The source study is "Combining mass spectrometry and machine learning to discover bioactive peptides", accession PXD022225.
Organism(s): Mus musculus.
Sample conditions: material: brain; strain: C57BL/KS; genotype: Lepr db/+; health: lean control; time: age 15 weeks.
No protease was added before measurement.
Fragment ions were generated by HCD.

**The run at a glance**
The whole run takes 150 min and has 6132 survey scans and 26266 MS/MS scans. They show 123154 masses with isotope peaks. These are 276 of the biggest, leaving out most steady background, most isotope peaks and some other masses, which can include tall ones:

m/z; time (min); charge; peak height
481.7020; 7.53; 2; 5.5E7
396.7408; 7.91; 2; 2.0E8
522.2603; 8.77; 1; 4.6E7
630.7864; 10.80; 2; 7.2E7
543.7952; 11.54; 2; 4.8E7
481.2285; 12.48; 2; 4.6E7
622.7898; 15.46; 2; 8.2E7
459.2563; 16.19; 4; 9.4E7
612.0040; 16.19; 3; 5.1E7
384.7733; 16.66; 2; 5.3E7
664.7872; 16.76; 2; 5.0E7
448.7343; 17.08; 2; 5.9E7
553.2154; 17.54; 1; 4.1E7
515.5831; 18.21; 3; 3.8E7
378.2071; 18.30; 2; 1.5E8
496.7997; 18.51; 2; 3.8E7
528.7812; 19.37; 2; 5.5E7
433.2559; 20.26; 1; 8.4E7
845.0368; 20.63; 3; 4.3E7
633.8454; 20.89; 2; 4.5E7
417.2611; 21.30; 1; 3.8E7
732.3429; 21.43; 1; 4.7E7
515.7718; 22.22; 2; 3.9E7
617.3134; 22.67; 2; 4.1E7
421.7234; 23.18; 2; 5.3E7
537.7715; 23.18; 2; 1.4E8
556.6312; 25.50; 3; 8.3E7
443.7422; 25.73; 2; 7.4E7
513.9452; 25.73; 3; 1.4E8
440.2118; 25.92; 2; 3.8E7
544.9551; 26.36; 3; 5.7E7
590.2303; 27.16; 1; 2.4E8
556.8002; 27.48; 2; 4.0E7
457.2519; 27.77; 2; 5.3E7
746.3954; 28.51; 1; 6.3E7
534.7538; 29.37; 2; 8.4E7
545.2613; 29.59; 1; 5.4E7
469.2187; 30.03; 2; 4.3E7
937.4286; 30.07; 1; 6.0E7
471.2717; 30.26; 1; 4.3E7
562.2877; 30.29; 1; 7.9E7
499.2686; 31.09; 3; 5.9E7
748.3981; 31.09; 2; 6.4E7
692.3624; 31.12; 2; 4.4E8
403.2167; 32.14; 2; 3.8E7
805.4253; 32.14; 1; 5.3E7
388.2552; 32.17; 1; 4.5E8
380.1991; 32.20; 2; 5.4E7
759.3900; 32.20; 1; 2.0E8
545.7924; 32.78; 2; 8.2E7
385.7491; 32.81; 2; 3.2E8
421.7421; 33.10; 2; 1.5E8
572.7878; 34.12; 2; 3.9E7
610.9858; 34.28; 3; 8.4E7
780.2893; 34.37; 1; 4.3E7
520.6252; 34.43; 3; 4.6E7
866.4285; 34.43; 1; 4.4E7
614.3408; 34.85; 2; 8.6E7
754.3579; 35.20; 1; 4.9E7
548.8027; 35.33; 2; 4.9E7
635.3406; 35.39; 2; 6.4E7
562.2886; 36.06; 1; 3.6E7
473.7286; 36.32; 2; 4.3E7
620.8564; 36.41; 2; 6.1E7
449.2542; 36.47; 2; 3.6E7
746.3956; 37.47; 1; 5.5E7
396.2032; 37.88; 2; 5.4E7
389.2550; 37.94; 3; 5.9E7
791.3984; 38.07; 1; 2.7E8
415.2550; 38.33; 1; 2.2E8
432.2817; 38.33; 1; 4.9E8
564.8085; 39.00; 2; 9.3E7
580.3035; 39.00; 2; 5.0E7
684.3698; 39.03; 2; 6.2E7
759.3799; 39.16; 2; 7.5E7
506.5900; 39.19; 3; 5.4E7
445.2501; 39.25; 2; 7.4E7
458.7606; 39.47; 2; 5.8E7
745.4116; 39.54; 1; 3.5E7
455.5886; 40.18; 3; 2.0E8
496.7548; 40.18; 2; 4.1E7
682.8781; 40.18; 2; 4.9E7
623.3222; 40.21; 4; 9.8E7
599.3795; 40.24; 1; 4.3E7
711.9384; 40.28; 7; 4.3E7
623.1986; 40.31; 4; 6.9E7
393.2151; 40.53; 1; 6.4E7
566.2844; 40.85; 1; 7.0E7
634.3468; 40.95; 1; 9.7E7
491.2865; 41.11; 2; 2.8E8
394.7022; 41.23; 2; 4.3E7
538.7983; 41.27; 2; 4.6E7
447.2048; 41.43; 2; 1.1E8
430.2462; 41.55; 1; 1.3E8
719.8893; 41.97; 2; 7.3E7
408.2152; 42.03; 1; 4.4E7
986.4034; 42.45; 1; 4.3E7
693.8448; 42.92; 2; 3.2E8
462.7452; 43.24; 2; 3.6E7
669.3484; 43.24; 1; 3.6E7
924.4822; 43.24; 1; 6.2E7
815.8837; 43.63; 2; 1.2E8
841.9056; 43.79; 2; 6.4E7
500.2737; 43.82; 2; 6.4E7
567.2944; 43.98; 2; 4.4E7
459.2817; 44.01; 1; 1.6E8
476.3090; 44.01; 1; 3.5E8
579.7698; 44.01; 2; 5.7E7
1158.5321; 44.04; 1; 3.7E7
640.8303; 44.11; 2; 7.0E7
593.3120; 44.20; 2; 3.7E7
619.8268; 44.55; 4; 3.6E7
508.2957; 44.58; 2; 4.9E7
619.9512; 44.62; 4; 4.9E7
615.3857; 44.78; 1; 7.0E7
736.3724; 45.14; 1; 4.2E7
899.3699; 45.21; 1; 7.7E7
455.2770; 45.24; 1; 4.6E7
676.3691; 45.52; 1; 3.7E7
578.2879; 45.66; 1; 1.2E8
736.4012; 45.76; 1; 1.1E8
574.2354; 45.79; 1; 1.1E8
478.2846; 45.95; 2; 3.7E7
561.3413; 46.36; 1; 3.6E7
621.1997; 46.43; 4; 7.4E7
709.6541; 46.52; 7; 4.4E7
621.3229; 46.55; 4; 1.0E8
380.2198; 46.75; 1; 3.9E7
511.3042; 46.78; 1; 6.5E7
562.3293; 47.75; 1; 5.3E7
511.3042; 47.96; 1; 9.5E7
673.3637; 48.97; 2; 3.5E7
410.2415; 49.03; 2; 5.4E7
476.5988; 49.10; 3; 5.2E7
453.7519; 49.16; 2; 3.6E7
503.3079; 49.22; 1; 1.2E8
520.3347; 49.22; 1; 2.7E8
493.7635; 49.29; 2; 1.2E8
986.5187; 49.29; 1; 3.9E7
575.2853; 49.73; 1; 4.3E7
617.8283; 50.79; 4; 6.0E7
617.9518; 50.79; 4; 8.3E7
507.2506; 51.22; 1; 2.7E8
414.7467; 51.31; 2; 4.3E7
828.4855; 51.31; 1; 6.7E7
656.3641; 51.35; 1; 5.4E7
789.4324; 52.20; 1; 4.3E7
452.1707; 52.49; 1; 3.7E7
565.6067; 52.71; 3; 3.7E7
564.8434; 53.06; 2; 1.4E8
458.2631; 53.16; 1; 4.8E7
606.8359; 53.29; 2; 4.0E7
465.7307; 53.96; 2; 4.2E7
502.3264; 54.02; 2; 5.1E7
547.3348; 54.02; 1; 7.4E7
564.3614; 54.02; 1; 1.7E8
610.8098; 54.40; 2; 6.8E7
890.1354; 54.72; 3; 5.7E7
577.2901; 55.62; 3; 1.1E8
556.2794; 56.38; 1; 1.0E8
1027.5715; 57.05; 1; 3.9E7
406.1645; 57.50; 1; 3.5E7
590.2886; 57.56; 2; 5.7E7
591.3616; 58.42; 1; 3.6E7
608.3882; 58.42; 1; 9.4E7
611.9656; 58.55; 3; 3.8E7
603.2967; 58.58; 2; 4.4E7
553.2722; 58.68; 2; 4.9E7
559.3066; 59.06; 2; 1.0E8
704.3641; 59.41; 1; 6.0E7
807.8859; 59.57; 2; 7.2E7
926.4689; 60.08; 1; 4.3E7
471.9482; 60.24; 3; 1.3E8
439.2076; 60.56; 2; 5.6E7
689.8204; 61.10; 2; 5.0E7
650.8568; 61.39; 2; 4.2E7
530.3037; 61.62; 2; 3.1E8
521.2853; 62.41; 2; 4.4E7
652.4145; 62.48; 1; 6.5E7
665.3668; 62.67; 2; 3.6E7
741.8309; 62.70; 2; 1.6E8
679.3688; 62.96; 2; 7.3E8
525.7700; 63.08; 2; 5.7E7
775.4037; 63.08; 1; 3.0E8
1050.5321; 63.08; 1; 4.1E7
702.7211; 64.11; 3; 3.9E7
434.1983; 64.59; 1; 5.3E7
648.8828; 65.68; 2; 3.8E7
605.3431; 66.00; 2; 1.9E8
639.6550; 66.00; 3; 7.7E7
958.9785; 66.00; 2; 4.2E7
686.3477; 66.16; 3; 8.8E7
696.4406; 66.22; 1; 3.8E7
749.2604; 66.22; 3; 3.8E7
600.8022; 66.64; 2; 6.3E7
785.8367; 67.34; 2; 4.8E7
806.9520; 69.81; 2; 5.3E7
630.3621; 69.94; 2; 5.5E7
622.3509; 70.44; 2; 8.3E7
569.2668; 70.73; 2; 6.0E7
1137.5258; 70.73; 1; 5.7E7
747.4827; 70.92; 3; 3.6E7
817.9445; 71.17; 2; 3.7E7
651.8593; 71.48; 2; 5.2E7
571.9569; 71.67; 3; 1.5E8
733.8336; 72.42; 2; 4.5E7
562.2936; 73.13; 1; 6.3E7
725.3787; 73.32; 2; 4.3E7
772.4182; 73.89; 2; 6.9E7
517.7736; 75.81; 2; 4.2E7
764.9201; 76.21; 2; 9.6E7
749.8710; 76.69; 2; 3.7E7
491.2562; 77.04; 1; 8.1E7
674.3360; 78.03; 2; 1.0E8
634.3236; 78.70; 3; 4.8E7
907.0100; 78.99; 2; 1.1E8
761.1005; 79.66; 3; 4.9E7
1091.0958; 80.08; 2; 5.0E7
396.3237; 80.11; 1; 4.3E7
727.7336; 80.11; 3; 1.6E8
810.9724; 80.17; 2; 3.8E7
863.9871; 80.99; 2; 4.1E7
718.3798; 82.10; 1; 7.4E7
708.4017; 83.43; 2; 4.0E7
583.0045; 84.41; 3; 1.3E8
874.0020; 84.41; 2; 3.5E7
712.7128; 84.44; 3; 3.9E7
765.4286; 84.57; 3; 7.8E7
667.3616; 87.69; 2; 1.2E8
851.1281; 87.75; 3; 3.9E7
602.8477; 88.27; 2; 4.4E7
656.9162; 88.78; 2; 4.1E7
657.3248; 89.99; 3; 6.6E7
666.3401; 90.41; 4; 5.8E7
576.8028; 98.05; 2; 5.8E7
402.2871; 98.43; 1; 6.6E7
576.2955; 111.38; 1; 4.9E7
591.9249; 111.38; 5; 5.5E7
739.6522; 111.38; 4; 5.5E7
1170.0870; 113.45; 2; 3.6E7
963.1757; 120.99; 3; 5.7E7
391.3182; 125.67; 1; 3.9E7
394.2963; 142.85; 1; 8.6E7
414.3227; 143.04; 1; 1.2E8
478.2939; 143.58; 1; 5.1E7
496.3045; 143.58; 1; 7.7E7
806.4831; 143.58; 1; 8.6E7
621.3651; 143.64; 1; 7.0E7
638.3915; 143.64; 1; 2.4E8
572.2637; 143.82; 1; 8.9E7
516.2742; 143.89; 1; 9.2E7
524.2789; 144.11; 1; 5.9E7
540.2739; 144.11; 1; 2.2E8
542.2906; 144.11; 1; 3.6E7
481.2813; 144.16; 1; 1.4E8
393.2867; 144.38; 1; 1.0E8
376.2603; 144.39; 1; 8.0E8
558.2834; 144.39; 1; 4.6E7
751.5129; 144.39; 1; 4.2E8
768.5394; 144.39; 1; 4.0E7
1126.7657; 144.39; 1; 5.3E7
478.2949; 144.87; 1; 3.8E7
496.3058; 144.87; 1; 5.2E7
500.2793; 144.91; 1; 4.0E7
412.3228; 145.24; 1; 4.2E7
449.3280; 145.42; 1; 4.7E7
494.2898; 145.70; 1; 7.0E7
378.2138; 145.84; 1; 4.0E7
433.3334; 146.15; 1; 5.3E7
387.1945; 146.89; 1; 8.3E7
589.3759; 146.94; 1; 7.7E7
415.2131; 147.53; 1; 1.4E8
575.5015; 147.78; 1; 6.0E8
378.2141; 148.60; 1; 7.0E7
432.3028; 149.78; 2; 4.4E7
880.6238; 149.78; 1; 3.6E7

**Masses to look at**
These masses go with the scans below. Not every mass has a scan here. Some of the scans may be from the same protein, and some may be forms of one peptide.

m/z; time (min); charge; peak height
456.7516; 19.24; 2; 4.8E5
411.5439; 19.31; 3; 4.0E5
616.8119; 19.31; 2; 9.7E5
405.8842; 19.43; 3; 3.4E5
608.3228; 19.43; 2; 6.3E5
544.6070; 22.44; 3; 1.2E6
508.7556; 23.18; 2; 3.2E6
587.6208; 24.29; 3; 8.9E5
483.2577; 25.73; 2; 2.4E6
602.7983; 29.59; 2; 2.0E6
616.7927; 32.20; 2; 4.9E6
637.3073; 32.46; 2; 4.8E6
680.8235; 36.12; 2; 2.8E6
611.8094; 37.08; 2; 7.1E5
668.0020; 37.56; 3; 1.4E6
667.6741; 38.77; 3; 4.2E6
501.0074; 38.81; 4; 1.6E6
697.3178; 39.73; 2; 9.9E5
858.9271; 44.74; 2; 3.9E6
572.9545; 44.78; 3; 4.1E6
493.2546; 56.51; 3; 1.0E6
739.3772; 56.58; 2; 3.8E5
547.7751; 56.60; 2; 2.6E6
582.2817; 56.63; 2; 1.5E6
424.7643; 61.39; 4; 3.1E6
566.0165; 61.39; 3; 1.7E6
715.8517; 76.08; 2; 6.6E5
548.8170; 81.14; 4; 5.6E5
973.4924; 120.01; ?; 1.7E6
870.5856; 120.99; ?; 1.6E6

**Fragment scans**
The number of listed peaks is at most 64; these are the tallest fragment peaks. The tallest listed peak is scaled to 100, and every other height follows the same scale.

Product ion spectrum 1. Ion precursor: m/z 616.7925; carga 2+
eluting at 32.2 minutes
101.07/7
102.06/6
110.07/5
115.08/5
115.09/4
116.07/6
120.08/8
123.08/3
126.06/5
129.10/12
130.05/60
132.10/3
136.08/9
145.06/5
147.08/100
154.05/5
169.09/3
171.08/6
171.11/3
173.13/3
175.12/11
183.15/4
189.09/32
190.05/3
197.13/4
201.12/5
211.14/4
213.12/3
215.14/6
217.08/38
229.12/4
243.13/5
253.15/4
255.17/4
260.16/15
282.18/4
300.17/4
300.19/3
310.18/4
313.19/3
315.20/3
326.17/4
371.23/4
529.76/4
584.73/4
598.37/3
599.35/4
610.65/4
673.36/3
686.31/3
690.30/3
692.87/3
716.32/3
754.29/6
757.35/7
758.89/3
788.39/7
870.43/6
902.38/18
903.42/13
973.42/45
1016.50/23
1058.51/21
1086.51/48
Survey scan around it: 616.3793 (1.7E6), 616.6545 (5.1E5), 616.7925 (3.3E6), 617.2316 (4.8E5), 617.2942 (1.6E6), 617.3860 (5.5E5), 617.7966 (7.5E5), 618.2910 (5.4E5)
Matched peaks: [(147.08, "y1 +Q"), (260.16, "y2 +L"), (673.36, "y6"), (788.39, "y7 +D"), (903.42, "y8 +D"), (1016.50, "y9 +L"), (217.08, "b2 +SE"), (716.32, "b6"), (902.38, "b8 +AD"), (973.42, "b9 +A"), (1086.51, "b10 +L"), (130.05, "y1-17"), (243.13, "y2-17"), (313.19, "y3-18"), (189.09, "a2"), (1058.51, "a10"), (201.12, "LD-28 internal"), (229.12, "LD internal"), (101.07, "imm(Q)"), (102.06, "imm(E)")]
Peptide: SELDDRADALQ
Posterior probability: 0.99
Source protein: Vesicle-associated membrane protein 3 (Vamp3, P63024) (or a close relative)

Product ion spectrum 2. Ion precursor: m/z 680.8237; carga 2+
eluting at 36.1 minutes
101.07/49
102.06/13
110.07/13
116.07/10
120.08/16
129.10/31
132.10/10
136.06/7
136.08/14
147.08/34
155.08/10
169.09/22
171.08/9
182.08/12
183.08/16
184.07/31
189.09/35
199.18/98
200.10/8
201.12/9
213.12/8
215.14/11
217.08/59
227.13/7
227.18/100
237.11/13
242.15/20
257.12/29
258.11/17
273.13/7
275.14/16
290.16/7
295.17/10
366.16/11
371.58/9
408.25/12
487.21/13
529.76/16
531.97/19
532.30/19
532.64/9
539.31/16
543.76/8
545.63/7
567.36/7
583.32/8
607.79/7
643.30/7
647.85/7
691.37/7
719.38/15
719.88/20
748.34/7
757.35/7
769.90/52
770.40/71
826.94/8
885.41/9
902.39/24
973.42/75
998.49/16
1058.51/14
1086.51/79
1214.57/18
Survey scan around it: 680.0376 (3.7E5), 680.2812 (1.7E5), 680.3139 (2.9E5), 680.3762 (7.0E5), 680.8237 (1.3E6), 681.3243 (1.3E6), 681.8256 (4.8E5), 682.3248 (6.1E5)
Against scan 1, this peptide measures about 128.06 Da heavier. Recurring here: that scan's b2, b8, b9 and b10. Shifted by that mass: that scan's y1 to 275.14 (y3 here).
Matched peaks: [(147.08, "y2 +AG"), (275.14, "y3 +Q"), (217.08, "b2 +SE"), (902.39, "b8"), (973.42, "b9 +A"), (487.21, "b9(2+)"), (1086.51, "b10 +L"), (543.76, "b10(2+)"), (1214.57, "b11 +Q"), (607.79, "b11(2+)"), (643.30, "b12(2+) +A"), (257.12, "y3-18"), (258.11, "y3-17"), (189.09, "a2"), (1058.51, "a10"), (101.07, "imm(Q)"), (102.06, "imm(E)")]
Peptide: SELDDRADALQAG
Posterior probability: 0.99
Source protein: Vesicle-associated membrane protein 3 (Vamp3, P63024) (or a close relative)

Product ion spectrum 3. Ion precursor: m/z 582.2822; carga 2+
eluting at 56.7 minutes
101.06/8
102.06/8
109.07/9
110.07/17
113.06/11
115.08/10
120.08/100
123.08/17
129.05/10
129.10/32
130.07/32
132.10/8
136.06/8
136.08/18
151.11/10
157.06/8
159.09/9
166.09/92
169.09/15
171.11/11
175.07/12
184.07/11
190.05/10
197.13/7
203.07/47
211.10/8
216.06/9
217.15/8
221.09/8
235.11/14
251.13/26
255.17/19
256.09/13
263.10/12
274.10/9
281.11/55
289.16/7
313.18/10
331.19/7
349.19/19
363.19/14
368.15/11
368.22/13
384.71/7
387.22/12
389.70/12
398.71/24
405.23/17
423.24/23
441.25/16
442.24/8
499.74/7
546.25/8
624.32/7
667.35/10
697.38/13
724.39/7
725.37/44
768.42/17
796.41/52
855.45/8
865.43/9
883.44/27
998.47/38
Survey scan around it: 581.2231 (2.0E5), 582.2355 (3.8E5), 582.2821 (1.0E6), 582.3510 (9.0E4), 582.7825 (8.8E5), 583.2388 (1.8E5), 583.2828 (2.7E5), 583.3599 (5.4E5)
Matched peaks: [(166.09, "y1 +F"), (281.11, "y2 +D"), (368.15, "y3 +S"), (442.24, "b4"), (725.37, "b6 +PW"), (363.19, "b6(2+)"), (796.41, "b7 +A"), (398.71, "b7(2+)"), (883.44, "b8 +S"), (998.47, "b9 +D"), (499.74, "b9(2+)"), (263.10, "y2-18"), (389.70, "b7-18(2+)"), (865.43, "b8-18"), (171.11, "a2"), (697.38, "a6"), (768.42, "a7"), (855.45, "a8"), (175.07, "SD-28 internal"), (203.07, "SD internal"), (256.09, "ASD-18 internal"), (274.10, "ASD internal"), (624.32, "PRSPW internal"), (120.08, "imm(F)"), (159.09, "imm(W)")]
Peptide: TPRSPWASDF
Posterior probability: 0.99
Source protein: Microtubule-associated protein 1A (Map1a, Q9QYR6)

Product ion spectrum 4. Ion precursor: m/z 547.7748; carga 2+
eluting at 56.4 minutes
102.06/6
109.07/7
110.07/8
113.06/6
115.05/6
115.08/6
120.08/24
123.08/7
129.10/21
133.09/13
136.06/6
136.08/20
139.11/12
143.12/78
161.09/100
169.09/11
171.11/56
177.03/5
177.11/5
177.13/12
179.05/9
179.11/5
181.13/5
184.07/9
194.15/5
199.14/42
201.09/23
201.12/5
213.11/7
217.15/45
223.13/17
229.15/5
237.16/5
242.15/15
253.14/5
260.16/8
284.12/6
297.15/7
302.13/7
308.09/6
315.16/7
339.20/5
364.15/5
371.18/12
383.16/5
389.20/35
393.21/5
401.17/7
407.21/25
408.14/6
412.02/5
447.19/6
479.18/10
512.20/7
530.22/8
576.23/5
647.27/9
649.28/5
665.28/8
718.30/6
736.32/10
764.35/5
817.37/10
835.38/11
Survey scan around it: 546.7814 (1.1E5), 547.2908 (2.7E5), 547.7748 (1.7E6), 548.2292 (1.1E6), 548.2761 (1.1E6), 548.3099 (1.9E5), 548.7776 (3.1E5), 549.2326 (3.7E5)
Matched peaks: [(161.09, "y2 +AA"), (260.16, "y3 +V"), (171.11, "b2 +GI"), (242.15, "b3 +A"), (649.28, "b6 +EYD"), (736.32, "b7 +S"), (835.38, "b8 +V"), (718.30, "b7-18"), (817.37, "b8-18"), (143.12, "a2"), (284.12, "DSV-18 internal"), (302.13, "DSV internal"), (364.15, "AEY internal"), (408.14, "EYD internal"), (479.18, "AEYD internal"), (102.06, "imm(E)"), (136.08, "imm(Y)")]
Peptide: GIAEYDSVVAA
Posterior probability: 0.95
Source protein: Microtubule-associated protein 1A (Map1a, Q9QYR6)

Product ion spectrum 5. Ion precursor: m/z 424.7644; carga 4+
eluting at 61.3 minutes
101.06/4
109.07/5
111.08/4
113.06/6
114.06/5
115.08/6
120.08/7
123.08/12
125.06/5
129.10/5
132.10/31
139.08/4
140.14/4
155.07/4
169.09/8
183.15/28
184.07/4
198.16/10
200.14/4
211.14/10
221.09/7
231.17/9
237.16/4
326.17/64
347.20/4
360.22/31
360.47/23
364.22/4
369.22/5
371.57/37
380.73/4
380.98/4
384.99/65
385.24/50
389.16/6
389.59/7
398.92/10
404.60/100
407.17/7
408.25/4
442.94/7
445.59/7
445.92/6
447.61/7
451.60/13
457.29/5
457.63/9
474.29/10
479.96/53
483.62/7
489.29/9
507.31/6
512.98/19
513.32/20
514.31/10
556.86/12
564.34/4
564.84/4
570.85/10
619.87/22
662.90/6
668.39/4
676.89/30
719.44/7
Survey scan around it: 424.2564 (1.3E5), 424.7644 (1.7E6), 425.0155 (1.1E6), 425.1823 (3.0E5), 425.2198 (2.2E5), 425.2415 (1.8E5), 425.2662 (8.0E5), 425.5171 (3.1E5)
Matched peaks: [(132.10, "y1 +L"), (231.17, "y2 +V"), (457.63, "y11(3+)"), (211.14, "b2 +PI"), (326.17, "b3 +D"), (369.22, "b6(2+) +VRR"), (619.87, "b10(2+)"), (676.89, "b11(2+) +N"), (451.60, "b11(3+)"), (489.29, "b12(3+) +I"), (719.44, "b6-18"), (360.22, "b6-18(2+)"), (183.15, "a2")]
Peptide: PIDVRRPLYKNIVL
Posterior probability: 0.99
Source protein: Actin-related protein 3 (Actr3, Q99JY9)

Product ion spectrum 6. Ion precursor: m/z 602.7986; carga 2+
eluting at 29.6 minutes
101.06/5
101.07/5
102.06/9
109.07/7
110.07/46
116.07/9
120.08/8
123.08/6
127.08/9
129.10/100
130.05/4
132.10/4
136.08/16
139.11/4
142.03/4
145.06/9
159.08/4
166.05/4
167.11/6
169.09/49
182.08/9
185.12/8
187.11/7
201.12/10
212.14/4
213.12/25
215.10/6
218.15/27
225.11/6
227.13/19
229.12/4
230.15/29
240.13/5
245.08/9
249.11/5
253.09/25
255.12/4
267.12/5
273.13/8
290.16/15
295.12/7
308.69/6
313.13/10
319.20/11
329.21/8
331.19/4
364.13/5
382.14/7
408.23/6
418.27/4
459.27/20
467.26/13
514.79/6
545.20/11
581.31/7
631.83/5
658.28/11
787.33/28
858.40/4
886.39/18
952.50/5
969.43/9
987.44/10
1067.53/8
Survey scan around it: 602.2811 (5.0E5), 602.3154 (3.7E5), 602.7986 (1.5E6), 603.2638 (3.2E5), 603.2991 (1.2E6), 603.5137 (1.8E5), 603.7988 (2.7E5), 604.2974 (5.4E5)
Matched peaks: [(218.15, "y2 +KA"), (319.20, "y3 +T"), (418.27, "y4 +V"), (952.50, "y8"), (1067.53, "y9 +D"), (253.09, "b2 +HD"), (382.14, "b3 +E"), (545.20, "b4 +Y"), (658.28, "b5 +L"), (787.33, "b6 +E"), (886.39, "b7 +V"), (987.44, "b8 +T"), (201.12, "y2-17"), (364.13, "b3-18"), (969.43, "b8-18"), (858.40, "a7"), (102.06, "imm(E)"), (110.07, "imm(H)"), (136.08, "imm(Y)")]
Peptide: HDEYLEVTKA
Posterior probability: 0.99
Source protein: Microtubule-associated protein 1A (Map1a, Q9QYR6)

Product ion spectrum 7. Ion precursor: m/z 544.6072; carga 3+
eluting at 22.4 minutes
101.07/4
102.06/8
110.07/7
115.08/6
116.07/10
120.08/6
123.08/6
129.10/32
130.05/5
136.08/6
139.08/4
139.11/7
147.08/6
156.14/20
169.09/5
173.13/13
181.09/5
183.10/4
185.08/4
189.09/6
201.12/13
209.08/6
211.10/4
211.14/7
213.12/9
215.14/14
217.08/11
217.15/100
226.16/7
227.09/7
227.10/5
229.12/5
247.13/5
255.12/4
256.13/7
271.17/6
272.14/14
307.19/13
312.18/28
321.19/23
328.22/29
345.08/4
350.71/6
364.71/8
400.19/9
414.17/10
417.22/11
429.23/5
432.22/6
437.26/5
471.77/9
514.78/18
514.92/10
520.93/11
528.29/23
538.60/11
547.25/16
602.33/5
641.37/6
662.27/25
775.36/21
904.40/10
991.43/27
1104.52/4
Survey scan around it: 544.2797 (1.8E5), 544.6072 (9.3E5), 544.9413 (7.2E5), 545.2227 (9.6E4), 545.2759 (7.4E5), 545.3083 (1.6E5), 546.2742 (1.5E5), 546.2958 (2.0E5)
Matched peaks: [(432.22, "y4"), (547.25, "y5 +D"), (662.27, "y6 +D"), (775.36, "y7 +L"), (904.40, "y8 +E"), (991.43, "y9 +S"), (1104.52, "y10 +L"), (272.14, "b2 +RD"), (400.19, "b3 +Q"), (528.29, "b4 +K"), (641.37, "b5 +L"), (321.19, "b5(2+)"), (364.71, "b6(2+) +S"), (429.23, "b7(2+) +E"), (256.13, "b4-17(2+)"), (312.18, "b5-18(2+)"), (538.60, "prec-18(3+)"), (101.07, "imm(Q)"), (102.06, "imm(E)")]
Peptide: RDQKLSELDDRADA
Posterior probability: 0.99
Source protein: Vesicle-associated membrane protein 3 (Vamp3, P63024) (or a close relative)

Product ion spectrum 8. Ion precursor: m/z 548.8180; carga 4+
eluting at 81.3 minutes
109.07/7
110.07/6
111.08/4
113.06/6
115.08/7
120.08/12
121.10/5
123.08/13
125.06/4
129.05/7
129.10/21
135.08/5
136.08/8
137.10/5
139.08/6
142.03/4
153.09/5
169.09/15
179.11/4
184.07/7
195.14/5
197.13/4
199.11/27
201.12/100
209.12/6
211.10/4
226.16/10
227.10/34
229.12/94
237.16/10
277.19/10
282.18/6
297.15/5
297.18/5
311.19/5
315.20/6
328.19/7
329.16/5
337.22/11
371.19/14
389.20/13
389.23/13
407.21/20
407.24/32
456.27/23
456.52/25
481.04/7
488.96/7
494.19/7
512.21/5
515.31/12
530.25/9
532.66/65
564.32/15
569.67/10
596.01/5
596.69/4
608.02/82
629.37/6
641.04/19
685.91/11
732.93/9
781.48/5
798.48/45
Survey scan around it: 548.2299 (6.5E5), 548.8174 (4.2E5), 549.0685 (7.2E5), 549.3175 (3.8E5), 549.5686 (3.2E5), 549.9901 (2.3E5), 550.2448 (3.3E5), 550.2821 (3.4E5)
Matched peaks: no ion series assigned
Peptide: unknown

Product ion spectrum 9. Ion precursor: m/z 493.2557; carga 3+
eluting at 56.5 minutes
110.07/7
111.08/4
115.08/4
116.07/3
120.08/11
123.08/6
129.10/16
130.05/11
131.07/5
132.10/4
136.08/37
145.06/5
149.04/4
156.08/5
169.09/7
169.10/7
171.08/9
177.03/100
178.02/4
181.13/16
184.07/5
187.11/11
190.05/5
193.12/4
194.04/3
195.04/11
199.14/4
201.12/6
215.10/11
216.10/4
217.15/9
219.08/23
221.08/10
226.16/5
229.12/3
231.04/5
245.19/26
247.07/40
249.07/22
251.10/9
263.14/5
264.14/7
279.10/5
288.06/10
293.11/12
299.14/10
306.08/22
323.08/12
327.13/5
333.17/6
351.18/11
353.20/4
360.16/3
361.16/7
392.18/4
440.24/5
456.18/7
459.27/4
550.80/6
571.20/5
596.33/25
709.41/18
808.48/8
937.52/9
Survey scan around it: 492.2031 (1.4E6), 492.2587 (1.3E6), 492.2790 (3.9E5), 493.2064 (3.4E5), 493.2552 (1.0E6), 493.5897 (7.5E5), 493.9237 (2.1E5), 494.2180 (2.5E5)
Matched peaks: [(156.08, "y1 +H"), (440.24, "y3 +QR"), (596.33, "y5 +GV"), (709.41, "y6 +L"), (808.48, "y7 +V"), (937.52, "y8 +E"), (550.80, "y9(2+) +Y"), (215.10, "b2 +VD"), (360.16, "b3-18"), (187.11, "a2"), (392.18, "YEV internal"), (456.18, "YYE internal"), (571.20, "DYYE internal"), (110.07, "imm(H)"), (136.08, "imm(Y)")]
Peptide: VDYYEVLGVQRH
Posterior probability: 0.99
Source protein: DnaJ homolog subfamily B member 6 (Dnajb6, O54946)

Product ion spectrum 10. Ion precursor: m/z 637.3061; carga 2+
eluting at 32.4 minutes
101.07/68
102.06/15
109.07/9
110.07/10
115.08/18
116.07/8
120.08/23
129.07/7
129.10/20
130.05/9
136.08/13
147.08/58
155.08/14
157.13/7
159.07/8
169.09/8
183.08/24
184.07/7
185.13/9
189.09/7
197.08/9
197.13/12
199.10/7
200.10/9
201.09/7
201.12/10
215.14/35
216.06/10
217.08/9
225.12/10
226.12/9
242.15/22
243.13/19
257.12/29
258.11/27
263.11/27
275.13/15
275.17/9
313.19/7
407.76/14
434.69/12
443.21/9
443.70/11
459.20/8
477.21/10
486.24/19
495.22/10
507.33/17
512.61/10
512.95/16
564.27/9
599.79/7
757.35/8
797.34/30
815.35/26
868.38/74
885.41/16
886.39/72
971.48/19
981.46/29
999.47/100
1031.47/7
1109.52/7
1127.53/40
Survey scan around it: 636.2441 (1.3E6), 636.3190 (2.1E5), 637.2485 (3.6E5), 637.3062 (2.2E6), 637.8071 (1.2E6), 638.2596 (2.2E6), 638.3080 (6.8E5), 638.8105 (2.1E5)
Compared with scan 2, this peptide measures about 87.04 Da lighter. Shared peaks include scan 2's y2 and y3. Moved by the same mass, divided by the ion's charge: that scan's b8 to 815.35 (b7 here), b9 to 886.39 (b8 here), b9(2+) to 443.70 (b8(2+) here), b10 to 999.47 (b9 here), b11 to 1127.53 (b10 here).
Matched peaks: [(147.08, "y2 +AG"), (275.13, "y3 +Q"), (1031.47, "y10"), (243.13, "b2 +EL"), (815.35, "b7"), (886.39, "b8 +A"), (443.70, "b8(2+)"), (999.47, "b9 +L"), (1127.53, "b10 +Q"), (564.27, "b10(2+)"), (599.79, "b11(2+) +A"), (129.07, "y2-18"), (257.12, "y3-18"), (258.11, "y3-17"), (225.12, "b2-18"), (797.34, "b7-18"), (868.38, "b8-18"), (434.69, "b8-18(2+)"), (981.46, "b9-18"), (1109.52, "b10-18"), (102.06, "a1"), (215.14, "a2"), (971.48, "a9"), (157.13, "AL-28 internal"), (185.13, "AL internal"), (200.10, "QA internal"), (242.15, "LQ internal"), (313.19, "ALQ internal"), (101.07, "imm(Q)")]
Peptide: ELDDRADALQAG
Posterior probability: 0.95
Source protein: Vesicle-associated membrane protein 3 (Vamp3, P63024) (or a close relative)

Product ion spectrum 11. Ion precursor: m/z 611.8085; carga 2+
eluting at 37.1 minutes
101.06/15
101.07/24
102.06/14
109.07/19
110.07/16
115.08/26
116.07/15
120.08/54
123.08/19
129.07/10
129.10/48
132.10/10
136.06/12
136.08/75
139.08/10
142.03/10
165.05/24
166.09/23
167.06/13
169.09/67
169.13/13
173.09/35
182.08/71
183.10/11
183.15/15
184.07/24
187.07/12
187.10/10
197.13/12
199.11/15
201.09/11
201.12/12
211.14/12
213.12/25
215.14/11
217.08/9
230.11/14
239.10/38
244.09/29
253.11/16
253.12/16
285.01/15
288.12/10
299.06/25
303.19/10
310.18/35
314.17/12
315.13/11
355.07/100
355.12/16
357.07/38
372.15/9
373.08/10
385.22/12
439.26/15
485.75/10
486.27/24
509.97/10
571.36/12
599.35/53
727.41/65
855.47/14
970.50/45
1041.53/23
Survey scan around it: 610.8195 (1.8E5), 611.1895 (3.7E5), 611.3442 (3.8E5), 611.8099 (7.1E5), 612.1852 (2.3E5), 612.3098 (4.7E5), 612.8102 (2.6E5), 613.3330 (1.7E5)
Matched peaks: [(182.08, "y1 +Y"), (253.12, "y2 +A"), (385.22, "b3 +RDI"), (486.27, "b4 +T"), (599.35, "b5 +L"), (727.41, "b6 +Q"), (855.47, "b7 +Q"), (970.50, "b8 +D"), (485.75, "b8(2+)"), (1041.53, "b9 +A"), (571.36, "a5"), (315.13, "QDA internal"), (372.15, "QQD internal"), (101.07, "imm(Q)"), (136.08, "imm(Y)")]
Peptide: RDITLQQDAY
Posterior probability: 0.99
Source protein: Microtubule-associated protein 1A (Map1a, Q9QYR6)

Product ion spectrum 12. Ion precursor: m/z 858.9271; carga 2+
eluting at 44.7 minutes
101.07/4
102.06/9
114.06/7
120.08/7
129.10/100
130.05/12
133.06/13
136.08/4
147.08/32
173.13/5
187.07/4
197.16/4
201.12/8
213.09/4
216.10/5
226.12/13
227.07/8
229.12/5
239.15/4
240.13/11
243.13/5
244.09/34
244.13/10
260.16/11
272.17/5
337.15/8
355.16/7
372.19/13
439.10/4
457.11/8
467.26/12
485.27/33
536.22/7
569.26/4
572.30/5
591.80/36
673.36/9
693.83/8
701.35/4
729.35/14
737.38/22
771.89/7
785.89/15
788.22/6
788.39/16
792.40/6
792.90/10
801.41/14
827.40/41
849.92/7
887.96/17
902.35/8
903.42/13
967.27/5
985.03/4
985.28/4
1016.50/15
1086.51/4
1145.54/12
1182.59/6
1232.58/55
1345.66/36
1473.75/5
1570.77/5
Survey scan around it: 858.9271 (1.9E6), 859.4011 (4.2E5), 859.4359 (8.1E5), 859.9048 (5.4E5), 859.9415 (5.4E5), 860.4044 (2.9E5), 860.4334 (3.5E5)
Compared with scan 1, the neutral mass is about 484.27 Da heavier. Shared peaks include scan 1's y1, y2, y6, y7, y8 and y9. Shifted by that mass: scan 1's b2 to 701.35 (b6 here), b10 to 1570.77 (b14 here).
Matched peaks: [(147.08, "y1 +Q"), (260.16, "y2 +L"), (673.36, "y6"), (788.39, "y7 +D"), (903.42, "y8 +D"), (1016.50, "y9 +L"), (1145.54, "y10 +E"), (1232.58, "y11 +S"), (1345.66, "y12 +L"), (1473.75, "y13 +K"), (737.38, "y13(2+)"), (801.41, "y14(2+) +Q"), (244.09, "b2 +DQ"), (372.19, "b3 +K"), (485.27, "b4 +L"), (572.30, "b5 +S"), (701.35, "b6 +E"), (693.83, "b12(2+)"), (729.35, "b13(2+) +A"), (1570.77, "b14 +L"), (785.89, "b14(2+)"), (130.05, "y1-17"), (243.13, "y2-17"), (792.40, "y14-18(2+)"), (792.90, "y14-17(2+)"), (227.07, "b2-17"), (355.16, "b3-17"), (467.26, "b4-18"), (1182.59, "b10-18"), (591.80, "b10-18(2+)"), (216.10, "a2"), (849.92, "prec-18(2+)"), (173.13, "LS-28 internal"), (187.07, "AD internal"), (201.12, "LS internal"), (229.12, "LD internal"), (101.07, "imm(Q)"), (102.06, "imm(E)")]
Peptide: DQKLSELDDRADALQ
Posterior probability: 0.99
Source protein: Vesicle-associated membrane protein 3 (Vamp3, P63024) (or a close relative)

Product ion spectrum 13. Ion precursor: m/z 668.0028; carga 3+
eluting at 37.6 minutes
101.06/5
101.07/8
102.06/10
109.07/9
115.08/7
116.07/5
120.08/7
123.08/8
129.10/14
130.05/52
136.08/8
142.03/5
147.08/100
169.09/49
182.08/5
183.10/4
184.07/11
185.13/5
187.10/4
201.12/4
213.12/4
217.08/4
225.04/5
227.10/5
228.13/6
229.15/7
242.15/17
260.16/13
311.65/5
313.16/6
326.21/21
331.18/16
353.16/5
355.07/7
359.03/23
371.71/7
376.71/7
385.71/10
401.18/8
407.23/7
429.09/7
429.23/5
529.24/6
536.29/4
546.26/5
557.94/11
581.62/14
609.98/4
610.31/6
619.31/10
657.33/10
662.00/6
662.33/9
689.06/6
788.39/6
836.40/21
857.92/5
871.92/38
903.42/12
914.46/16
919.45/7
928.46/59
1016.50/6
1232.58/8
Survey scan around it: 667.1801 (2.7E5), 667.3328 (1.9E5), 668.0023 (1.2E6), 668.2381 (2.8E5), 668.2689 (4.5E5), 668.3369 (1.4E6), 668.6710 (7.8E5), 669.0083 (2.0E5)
Against scan 12, the neutral mass is about 285.15 Da heavier. Shared peaks include scan 12's y1, y2, y7, y8, y9 and y11. Shifted by that mass, divided by the ion's charge: that scan's b2 to 529.24 (b4 here), b3 to 657.33 (b5 here), b12(2+) to 836.40 (b14(2+) here), b13(2+) to 871.92 (b15(2+) here), b14(2+) to 928.46 (b16(2+) here).
Matched peaks: [(147.08, "y1 +Q"), (260.16, "y2 +L"), (788.39, "y7"), (903.42, "y8 +D"), (1016.50, "y9 +L"), (1232.58, "y11 +SE"), (401.18, "b3 +ERD"), (529.24, "b4 +Q"), (657.33, "b5 +K"), (385.71, "b6(2+) +L"), (429.23, "b7(2+) +S"), (836.40, "b14(2+)"), (871.92, "b15(2+) +A"), (928.46, "b16(2+) +L"), (130.05, "y1-17"), (242.15, "y2-18"), (376.71, "b6-18(2+)"), (919.45, "b16-18(2+)"), (102.06, "a1"), (662.00, "prec-18(3+)"), (662.33, "prec-17(3+)"), (185.13, "AL internal"), (201.12, "LS internal"), (217.08, "SE internal"), (101.07, "imm(Q)")]
Peptide: ERDQKLSELDDRADALQ
Posterior probability: 0.98
Source protein: Vesicle-associated membrane protein 3 (Vamp3, P63024) (or a close relative)

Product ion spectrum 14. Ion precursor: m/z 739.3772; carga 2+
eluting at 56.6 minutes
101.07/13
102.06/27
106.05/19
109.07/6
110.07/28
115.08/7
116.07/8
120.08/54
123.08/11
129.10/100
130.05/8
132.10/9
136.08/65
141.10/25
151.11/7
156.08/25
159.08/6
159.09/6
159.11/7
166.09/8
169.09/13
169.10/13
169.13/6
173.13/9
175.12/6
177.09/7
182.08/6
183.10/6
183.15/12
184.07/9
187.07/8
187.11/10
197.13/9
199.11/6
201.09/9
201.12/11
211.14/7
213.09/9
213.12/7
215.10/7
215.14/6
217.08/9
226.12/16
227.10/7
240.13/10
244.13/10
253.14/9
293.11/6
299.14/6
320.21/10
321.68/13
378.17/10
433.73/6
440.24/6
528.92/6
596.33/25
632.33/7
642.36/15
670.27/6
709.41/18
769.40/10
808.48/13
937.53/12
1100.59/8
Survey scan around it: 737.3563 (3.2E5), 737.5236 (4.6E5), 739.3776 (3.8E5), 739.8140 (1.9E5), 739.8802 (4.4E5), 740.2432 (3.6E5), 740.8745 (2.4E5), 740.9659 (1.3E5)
Same neutral mass as scan 9, at another charge and at about the same time. The peaks in common include scan 9's b2, y1, y3, y5, y6, y7 and y8.
Matched peaks: [(156.08, "y1 +H"), (440.24, "y3 +QR"), (596.33, "y5 +GV"), (709.41, "y6 +L"), (808.48, "y7 +V"), (937.53, "y8 +E"), (1100.59, "y9 +Y"), (632.33, "y10(2+) +Y"), (215.10, "b2 +VD"), (378.17, "b3 +Y"), (670.27, "b5 +YE"), (187.11, "a2"), (101.07, "imm(Q)"), (102.06, "imm(E)"), (110.07, "imm(H)"), (136.08, "imm(Y)")]
Peptide: VDYYEVLGVQRH
Posterior probability: 0.99
Source protein: DnaJ homolog subfamily B member 6 (Dnajb6, O54946)

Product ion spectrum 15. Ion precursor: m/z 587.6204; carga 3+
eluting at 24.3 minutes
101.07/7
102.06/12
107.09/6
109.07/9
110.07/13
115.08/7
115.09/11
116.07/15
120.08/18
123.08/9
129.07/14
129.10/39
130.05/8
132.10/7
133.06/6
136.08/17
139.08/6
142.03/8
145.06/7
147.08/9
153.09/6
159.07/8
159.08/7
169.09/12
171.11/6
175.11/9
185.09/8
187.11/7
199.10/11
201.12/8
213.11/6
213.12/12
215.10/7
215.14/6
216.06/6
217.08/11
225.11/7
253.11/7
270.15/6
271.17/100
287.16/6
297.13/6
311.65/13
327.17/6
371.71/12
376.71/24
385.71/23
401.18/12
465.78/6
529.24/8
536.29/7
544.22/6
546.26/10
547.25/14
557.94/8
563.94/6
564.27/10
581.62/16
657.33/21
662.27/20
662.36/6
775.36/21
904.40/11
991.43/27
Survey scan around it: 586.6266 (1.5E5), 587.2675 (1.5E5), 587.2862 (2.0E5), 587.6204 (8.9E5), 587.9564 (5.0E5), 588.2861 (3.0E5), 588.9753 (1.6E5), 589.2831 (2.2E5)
Compared with scan 7, this peptide measures about 129.04 Da heavier. Recurring here: that scan's y5, y6, y7, y8 and y9. Moved by the same mass, divided by the ion's charge: that scan's b2 to 401.18 (b3 here), b3 to 529.24 (b4 here), b4 to 657.33 (b5 here), b5(2+) to 385.71 (b6(2+) here).
Matched peaks: [(547.25, "y5"), (662.27, "y6 +D"), (775.36, "y7 +L"), (904.40, "y8 +E"), (991.43, "y9 +S"), (401.18, "b3 +ERD"), (529.24, "b4 +Q"), (657.33, "b5 +K"), (385.71, "b6(2+) +L"), (376.71, "b6-18(2+)"), (102.06, "a1"), (581.62, "prec-18(3+)"), (101.07, "imm(Q)")]
Peptide: ERDQKLSELDDRADA
Posterior probability: 0.99
Source protein: Vesicle-associated membrane protein 3 (Vamp3, P63024) (or a close relative)

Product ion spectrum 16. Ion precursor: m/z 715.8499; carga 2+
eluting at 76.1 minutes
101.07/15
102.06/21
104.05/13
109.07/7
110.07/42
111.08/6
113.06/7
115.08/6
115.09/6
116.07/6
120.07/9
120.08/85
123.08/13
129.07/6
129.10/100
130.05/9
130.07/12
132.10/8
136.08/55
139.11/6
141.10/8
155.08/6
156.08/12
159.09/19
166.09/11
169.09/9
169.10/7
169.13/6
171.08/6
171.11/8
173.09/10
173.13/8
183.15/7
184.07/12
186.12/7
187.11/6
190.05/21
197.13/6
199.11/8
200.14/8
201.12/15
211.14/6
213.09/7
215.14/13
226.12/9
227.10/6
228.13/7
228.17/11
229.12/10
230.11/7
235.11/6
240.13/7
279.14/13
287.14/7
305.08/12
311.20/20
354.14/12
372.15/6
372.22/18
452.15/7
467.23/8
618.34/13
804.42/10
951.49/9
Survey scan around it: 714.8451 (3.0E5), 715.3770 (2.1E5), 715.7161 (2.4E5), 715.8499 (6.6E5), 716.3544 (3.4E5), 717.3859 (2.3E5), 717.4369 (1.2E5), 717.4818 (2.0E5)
Matched peaks: [(132.10, "y1 +L"), (279.14, "y2 +M(+15.99)"), (618.34, "b5"), (804.42, "b6 +W"), (951.49, "b7 +F"), (215.14, "y2-64"), (101.07, "a1"), (104.05, "imm(M)"), (120.08, "imm(F)"), (136.08, "imm(Y)"), (159.09, "imm(W)")]
Peptide: QRYAVWFGGSM(+15.99)L
Posterior probability: 0.70
Source protein: Actin-related protein 3 (Actr3, Q99JY9) (or a close relative), if the peptide is right

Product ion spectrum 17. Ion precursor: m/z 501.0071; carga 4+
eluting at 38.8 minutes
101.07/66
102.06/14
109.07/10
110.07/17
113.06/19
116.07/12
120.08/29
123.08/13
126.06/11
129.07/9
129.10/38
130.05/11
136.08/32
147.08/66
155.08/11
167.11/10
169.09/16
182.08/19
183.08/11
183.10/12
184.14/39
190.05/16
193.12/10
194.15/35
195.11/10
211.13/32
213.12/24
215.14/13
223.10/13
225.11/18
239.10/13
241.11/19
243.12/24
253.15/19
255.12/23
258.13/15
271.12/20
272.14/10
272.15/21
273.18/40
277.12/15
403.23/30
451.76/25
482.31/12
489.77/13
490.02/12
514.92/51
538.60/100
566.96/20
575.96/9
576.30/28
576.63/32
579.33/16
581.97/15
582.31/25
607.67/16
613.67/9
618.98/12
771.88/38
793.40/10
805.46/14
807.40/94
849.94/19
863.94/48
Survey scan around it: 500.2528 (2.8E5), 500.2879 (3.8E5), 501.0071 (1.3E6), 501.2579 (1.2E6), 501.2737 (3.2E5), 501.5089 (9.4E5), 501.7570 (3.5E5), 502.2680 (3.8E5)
Relative to scan 2, this peptide measures about 640.37 Da heavier. Recurring here: scan 2's y2. Shifted by that mass, divided by the ion's charge: scan 2's b9(2+) to 807.40 (b14(2+) here), b10(2+) to 863.94 (b15(2+) here).
Matched peaks: [(147.08, "y2 +AG"), (272.14, "b2 +RD"), (771.88, "b13(2+)"), (514.92, "b13(3+)"), (807.40, "b14(2+) +A"), (538.60, "b14(3+)"), (863.94, "b15(2+) +L"), (576.30, "b15(3+)"), (618.98, "b16(3+) +Q"), (129.07, "y2-18"), (101.07, "imm(Q)"), (102.06, "imm(E)"), (576.63, "b15(3+) isotope")]
Peptide: RDQKLSELDDRADALQAG
Posterior probability: 0.90
Source protein: Vesicle-associated membrane protein 3 (Vamp3, P63024) (or a close relative)

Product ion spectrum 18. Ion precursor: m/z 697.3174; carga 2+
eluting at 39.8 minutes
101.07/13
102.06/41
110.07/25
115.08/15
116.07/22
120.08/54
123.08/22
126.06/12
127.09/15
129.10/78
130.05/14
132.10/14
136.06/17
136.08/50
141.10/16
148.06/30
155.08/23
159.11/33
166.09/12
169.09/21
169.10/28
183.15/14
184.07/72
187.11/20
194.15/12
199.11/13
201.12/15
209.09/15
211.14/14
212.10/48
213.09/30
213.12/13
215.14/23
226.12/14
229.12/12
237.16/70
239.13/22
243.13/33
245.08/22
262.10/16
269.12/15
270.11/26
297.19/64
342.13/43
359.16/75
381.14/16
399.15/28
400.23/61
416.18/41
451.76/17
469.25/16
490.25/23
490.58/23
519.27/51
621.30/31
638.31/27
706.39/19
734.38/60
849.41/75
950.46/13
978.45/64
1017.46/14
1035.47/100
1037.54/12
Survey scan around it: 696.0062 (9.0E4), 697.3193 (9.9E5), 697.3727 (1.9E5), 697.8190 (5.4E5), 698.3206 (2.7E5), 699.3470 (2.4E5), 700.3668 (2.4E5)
Matched peaks: [(148.06, "y1 +E"), (262.10, "y2 +N"), (359.16, "y3 +P"), (416.18, "y4 +G"), (621.30, "b5"), (734.38, "b6 +L"), (849.41, "b7 +D"), (978.45, "b8 +E"), (1035.47, "b9 +G"), (130.05, "y1-18"), (245.08, "y2-17"), (342.13, "y3-17"), (399.15, "y4-17"), (269.12, "b2-17"), (1017.46, "b9-18"), (706.39, "a6"), (950.46, "a8"), (102.06, "imm(E)"), (120.08, "imm(F)")]
Peptide: RESTFLDEGPNE
Posterior probability: 0.99
Source protein: Microtubule-associated protein 1A (Map1a, Q9QYR6)

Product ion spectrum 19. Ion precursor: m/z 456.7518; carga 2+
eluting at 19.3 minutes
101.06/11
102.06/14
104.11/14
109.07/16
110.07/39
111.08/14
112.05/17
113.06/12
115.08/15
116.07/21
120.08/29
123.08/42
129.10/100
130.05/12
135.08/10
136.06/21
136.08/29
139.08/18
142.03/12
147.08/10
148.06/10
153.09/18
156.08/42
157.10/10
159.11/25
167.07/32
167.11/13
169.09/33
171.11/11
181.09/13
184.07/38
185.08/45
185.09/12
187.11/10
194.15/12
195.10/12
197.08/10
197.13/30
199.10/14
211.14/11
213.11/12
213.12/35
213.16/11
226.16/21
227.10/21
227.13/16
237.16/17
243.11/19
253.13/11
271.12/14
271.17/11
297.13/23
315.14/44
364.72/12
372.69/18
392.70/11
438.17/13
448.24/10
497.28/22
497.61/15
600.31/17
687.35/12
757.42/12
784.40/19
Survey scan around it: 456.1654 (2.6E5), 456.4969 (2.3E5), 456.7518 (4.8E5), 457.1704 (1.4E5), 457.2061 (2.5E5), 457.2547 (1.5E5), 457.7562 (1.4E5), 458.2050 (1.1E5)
Matched peaks: [(156.08, "y1 +H"), (243.11, "y2 +S"), (600.31, "y5 +PFL"), (687.35, "y6 +S"), (784.40, "y7 +P"), (392.70, "y7(2+)"), (226.16, "b2 +KP"), (757.42, "b7"), (448.24, "prec-17(2+)"), (110.07, "imm(H)"), (120.08, "imm(F)")]
Peptide: KPSPFLSH
Posterior probability: 0.99
Source protein: Microtubule-associated protein 1A (Map1a, Q9QYR6)

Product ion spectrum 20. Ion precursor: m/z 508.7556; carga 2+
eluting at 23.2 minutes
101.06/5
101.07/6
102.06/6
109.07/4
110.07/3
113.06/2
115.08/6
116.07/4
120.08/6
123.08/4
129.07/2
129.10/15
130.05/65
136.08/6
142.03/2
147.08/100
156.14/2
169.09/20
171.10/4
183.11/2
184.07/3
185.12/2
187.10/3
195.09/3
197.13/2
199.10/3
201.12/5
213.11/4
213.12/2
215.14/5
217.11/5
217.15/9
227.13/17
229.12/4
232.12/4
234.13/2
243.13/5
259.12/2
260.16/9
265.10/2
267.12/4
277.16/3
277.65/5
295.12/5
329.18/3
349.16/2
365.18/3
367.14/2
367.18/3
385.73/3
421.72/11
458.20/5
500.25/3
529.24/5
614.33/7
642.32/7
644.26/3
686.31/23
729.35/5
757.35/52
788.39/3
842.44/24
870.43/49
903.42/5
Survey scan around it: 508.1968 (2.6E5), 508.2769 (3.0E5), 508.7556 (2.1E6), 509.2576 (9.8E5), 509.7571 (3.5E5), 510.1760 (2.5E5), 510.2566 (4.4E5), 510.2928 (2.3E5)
Against scan 1, the neutral mass is about 216.07 Da lighter. The peaks in common include scan 1's y1, y2, y7 and y8. Shifted by that mass: that scan's b6 to 500.25 (b4 here), b8 to 686.31 (b6 here), b9 to 757.35 (b7 here), b10 to 870.43 (b8 here).
Matched peaks: [(147.08, "y1 +Q"), (260.16, "y2 +L"), (788.39, "y7"), (903.42, "y8 +D"), (229.12, "b2 +LD"), (500.25, "b4 +DR"), (686.31, "b6 +AD"), (757.35, "b7 +A"), (870.43, "b8 +L"), (129.07, "y1-18"), (130.05, "y1-17"), (243.13, "y2-17"), (201.12, "a2"), (729.35, "a7"), (842.44, "a8"), (458.20, "DDRA internal"), (101.07, "imm(Q)")]
Peptide: LDDRADALQ
Posterior probability: 0.95
Source protein: Vesicle-associated membrane protein 3 (Vamp3, P63024) (or a close relative)

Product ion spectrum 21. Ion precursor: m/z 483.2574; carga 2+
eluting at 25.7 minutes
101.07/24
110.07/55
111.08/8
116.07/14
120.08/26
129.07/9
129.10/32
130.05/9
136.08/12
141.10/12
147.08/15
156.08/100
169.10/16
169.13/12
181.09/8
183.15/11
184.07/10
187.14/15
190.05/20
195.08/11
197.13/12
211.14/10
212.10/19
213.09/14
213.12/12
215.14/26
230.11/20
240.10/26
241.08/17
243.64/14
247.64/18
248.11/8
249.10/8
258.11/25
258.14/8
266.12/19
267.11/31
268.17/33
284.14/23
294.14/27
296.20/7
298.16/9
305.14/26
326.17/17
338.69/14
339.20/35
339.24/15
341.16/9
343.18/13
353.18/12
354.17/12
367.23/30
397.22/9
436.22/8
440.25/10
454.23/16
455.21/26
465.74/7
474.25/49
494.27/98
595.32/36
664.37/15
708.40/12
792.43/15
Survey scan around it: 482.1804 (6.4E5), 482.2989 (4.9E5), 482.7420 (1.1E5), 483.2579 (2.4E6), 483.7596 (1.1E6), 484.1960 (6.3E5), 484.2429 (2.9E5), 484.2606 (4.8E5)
Matched peaks: [(156.08, "y1 +H"), (284.14, "y2 +Q"), (397.22, "y3 +L"), (494.27, "y4 +P"), (247.64, "y4(2+)"), (595.32, "y5 +T"), (298.16, "y5(2+)"), (708.40, "y6 +I"), (258.11, "b2 +QE"), (266.12, "y2-18"), (267.11, "y2-17"), (240.10, "b2-18"), (241.08, "b2-17"), (353.18, "b3-18"), (354.17, "b3-17"), (454.23, "b4-18"), (455.21, "b4-17"), (664.37, "b6-18"), (792.43, "b7-18"), (101.07, "a1"), (230.11, "a2"), (474.25, "prec-18(2+)"), (183.15, "PL-28 internal"), (187.14, "IT-28 internal"), (197.13, "IT-18 internal"), (211.14, "PL internal"), (215.14, "IT internal"), (339.20, "PLQ internal"), (440.25, "TPLQ internal"), (110.07, "imm(H)")]
Peptide: QEITPLQH
Posterior probability: 0.99
Source protein: Microtubule-associated protein 1A (Map1a, Q9QYR6)

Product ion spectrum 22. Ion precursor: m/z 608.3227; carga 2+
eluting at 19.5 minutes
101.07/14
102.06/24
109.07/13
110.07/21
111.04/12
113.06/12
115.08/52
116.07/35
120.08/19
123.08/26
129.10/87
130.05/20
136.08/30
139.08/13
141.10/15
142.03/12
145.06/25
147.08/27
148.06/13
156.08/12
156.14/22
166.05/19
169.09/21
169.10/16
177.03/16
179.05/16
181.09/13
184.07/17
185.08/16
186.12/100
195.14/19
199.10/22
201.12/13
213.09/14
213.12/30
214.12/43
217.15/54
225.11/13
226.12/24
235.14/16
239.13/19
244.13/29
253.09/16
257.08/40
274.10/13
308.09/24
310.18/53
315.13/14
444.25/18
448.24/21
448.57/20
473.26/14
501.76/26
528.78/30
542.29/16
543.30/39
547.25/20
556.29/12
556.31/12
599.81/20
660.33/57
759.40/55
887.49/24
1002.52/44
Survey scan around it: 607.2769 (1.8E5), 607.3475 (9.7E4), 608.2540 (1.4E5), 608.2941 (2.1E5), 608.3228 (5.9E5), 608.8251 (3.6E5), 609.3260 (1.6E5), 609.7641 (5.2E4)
Matched peaks: [(147.08, "y1 +Q"), (547.25, "y4 +ERD"), (660.33, "y5 +L"), (759.40, "y6 +V"), (887.49, "y7 +K"), (444.25, "y7(2+)"), (1002.52, "y8 +D"), (501.76, "y8(2+)"), (214.12, "b2 +NV"), (556.31, "b5 +DKV"), (130.05, "y1-17"), (542.29, "y9-18(2+)"), (186.12, "a2"), (599.81, "prec-17(2+)"), (101.07, "imm(Q)"), (102.06, "imm(E)")]
Peptide: NVDKVLERDQ
Posterior probability: 0.98
Source protein: Vesicle-associated membrane protein 3 (Vamp3, P63024) (or a close relative)

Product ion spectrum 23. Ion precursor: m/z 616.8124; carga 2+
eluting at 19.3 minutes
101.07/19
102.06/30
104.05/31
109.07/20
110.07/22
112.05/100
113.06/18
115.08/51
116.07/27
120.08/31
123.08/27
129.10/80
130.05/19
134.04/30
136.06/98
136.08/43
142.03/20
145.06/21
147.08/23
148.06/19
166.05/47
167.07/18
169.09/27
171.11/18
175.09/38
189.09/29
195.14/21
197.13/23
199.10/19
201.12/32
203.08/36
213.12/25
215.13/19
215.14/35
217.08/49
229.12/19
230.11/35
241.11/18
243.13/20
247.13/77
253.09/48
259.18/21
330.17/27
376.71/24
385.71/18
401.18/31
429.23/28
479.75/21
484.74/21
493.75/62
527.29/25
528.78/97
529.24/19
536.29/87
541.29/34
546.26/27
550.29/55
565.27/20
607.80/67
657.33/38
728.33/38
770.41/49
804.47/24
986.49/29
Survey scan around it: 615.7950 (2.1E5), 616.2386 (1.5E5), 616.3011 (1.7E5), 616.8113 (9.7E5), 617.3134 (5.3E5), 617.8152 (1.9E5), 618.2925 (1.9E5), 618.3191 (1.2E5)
Relative to scan 15, the neutral mass is about 528.23 Da lighter. Recurring here: scan 15's b3, b4, b5 and b6(2+). Moved by the same mass: scan 15's y6 to 134.04 (y1 here), y7 to 247.13 (y2 here).
Matched peaks: [(134.04, "y1 +D"), (247.13, "y2 +L"), (401.18, "b3 +ERD"), (529.24, "b4 +Q"), (657.33, "b5 +K"), (770.41, "b6 +L"), (385.71, "b6(2+)"), (429.23, "b7(2+) +S"), (986.49, "b8 +E"), (493.75, "b8(2+)"), (550.29, "b9(2+) +L"), (229.12, "y2-18"), (376.71, "b6-18(2+)"), (484.74, "b8-18(2+)"), (541.29, "b9-18(2+)"), (102.06, "a1"), (607.80, "prec-18(2+)"), (330.17, "LSE internal"), (101.07, "imm(Q)")]
Peptide: ERDQKLSELD
Posterior probability: 0.99
Source protein: Vesicle-associated membrane protein 3 (Vamp3, P63024) (or a close relative)

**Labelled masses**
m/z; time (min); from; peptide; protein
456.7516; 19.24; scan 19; KPSPFLSH; Map1a
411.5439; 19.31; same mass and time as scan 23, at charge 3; ERDQKLSELD; Vamp3 (or a close relative)
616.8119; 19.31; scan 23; ERDQKLSELD; Vamp3 (or a close relative)
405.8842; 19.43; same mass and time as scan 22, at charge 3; NVDKVLERDQ; Vamp3 (or a close relative)
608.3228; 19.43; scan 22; NVDKVLERDQ; Vamp3 (or a close relative)
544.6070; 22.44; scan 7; RDQKLSELDDRADA; Vamp3 (or a close relative)
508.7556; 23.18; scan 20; LDDRADALQ; Vamp3 (or a close relative)
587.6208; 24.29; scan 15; ERDQKLSELDDRADA; Vamp3 (or a close relative)
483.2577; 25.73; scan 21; QEITPLQH; Map1a
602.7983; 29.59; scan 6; HDEYLEVTKA; Map1a
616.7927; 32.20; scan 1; SELDDRADALQ; Vamp3 (or a close relative)
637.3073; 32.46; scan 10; ELDDRADALQAG; Vamp3 (or a close relative)
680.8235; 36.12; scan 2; SELDDRADALQAG; Vamp3 (or a close relative)
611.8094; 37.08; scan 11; RDITLQQDAY; Map1a
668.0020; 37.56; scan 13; ERDQKLSELDDRADALQ; Vamp3 (or a close relative)
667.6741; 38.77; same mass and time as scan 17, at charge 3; RDQKLSELDDRADALQAG; Vamp3 (or a close relative)
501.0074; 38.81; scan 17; RDQKLSELDDRADALQAG; Vamp3 (or a close relative)
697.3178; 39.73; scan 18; RESTFLDEGPNE; Map1a
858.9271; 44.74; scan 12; DQKLSELDDRADALQ; Vamp3 (or a close relative)
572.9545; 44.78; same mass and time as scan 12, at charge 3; DQKLSELDDRADALQ; Vamp3 (or a close relative)
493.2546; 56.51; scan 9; VDYYEVLGVQRH; Dnajb6
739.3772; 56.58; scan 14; VDYYEVLGVQRH; Dnajb6
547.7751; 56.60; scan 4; GIAEYDSVVAA; Map1a
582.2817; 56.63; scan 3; TPRSPWASDF; Map1a
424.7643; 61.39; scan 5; PIDVRRPLYKNIVL; Actr3
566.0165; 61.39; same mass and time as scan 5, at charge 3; PIDVRRPLYKNIVL; Actr3
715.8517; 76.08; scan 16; QRYAVWFGGSM(+15.99)L (uncertain); Actr3 (or a close relative), if the peptide is right
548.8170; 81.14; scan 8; unlabelled; -
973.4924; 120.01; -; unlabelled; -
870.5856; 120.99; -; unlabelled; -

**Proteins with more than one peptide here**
- Scans 1, 2, 7, 10, 12, 13, 15, 17, 20, 22 and 23: 11 peptides of Vesicle-associated membrane protein 3 (Vamp3, P63024). These scans cover residues 36-60 of its 103 residues. Each could also come from a close relative.
- Scans 3, 4, 6, 11, 18, 19 and 21: 7 peptides of Microtubule-associated protein 1A (Map1a, Q9QYR6). These scans cover residues 1659-1668, 1697-1726, 1850-1860, 2188-2197 and 2324-2331 of its 2776 residues.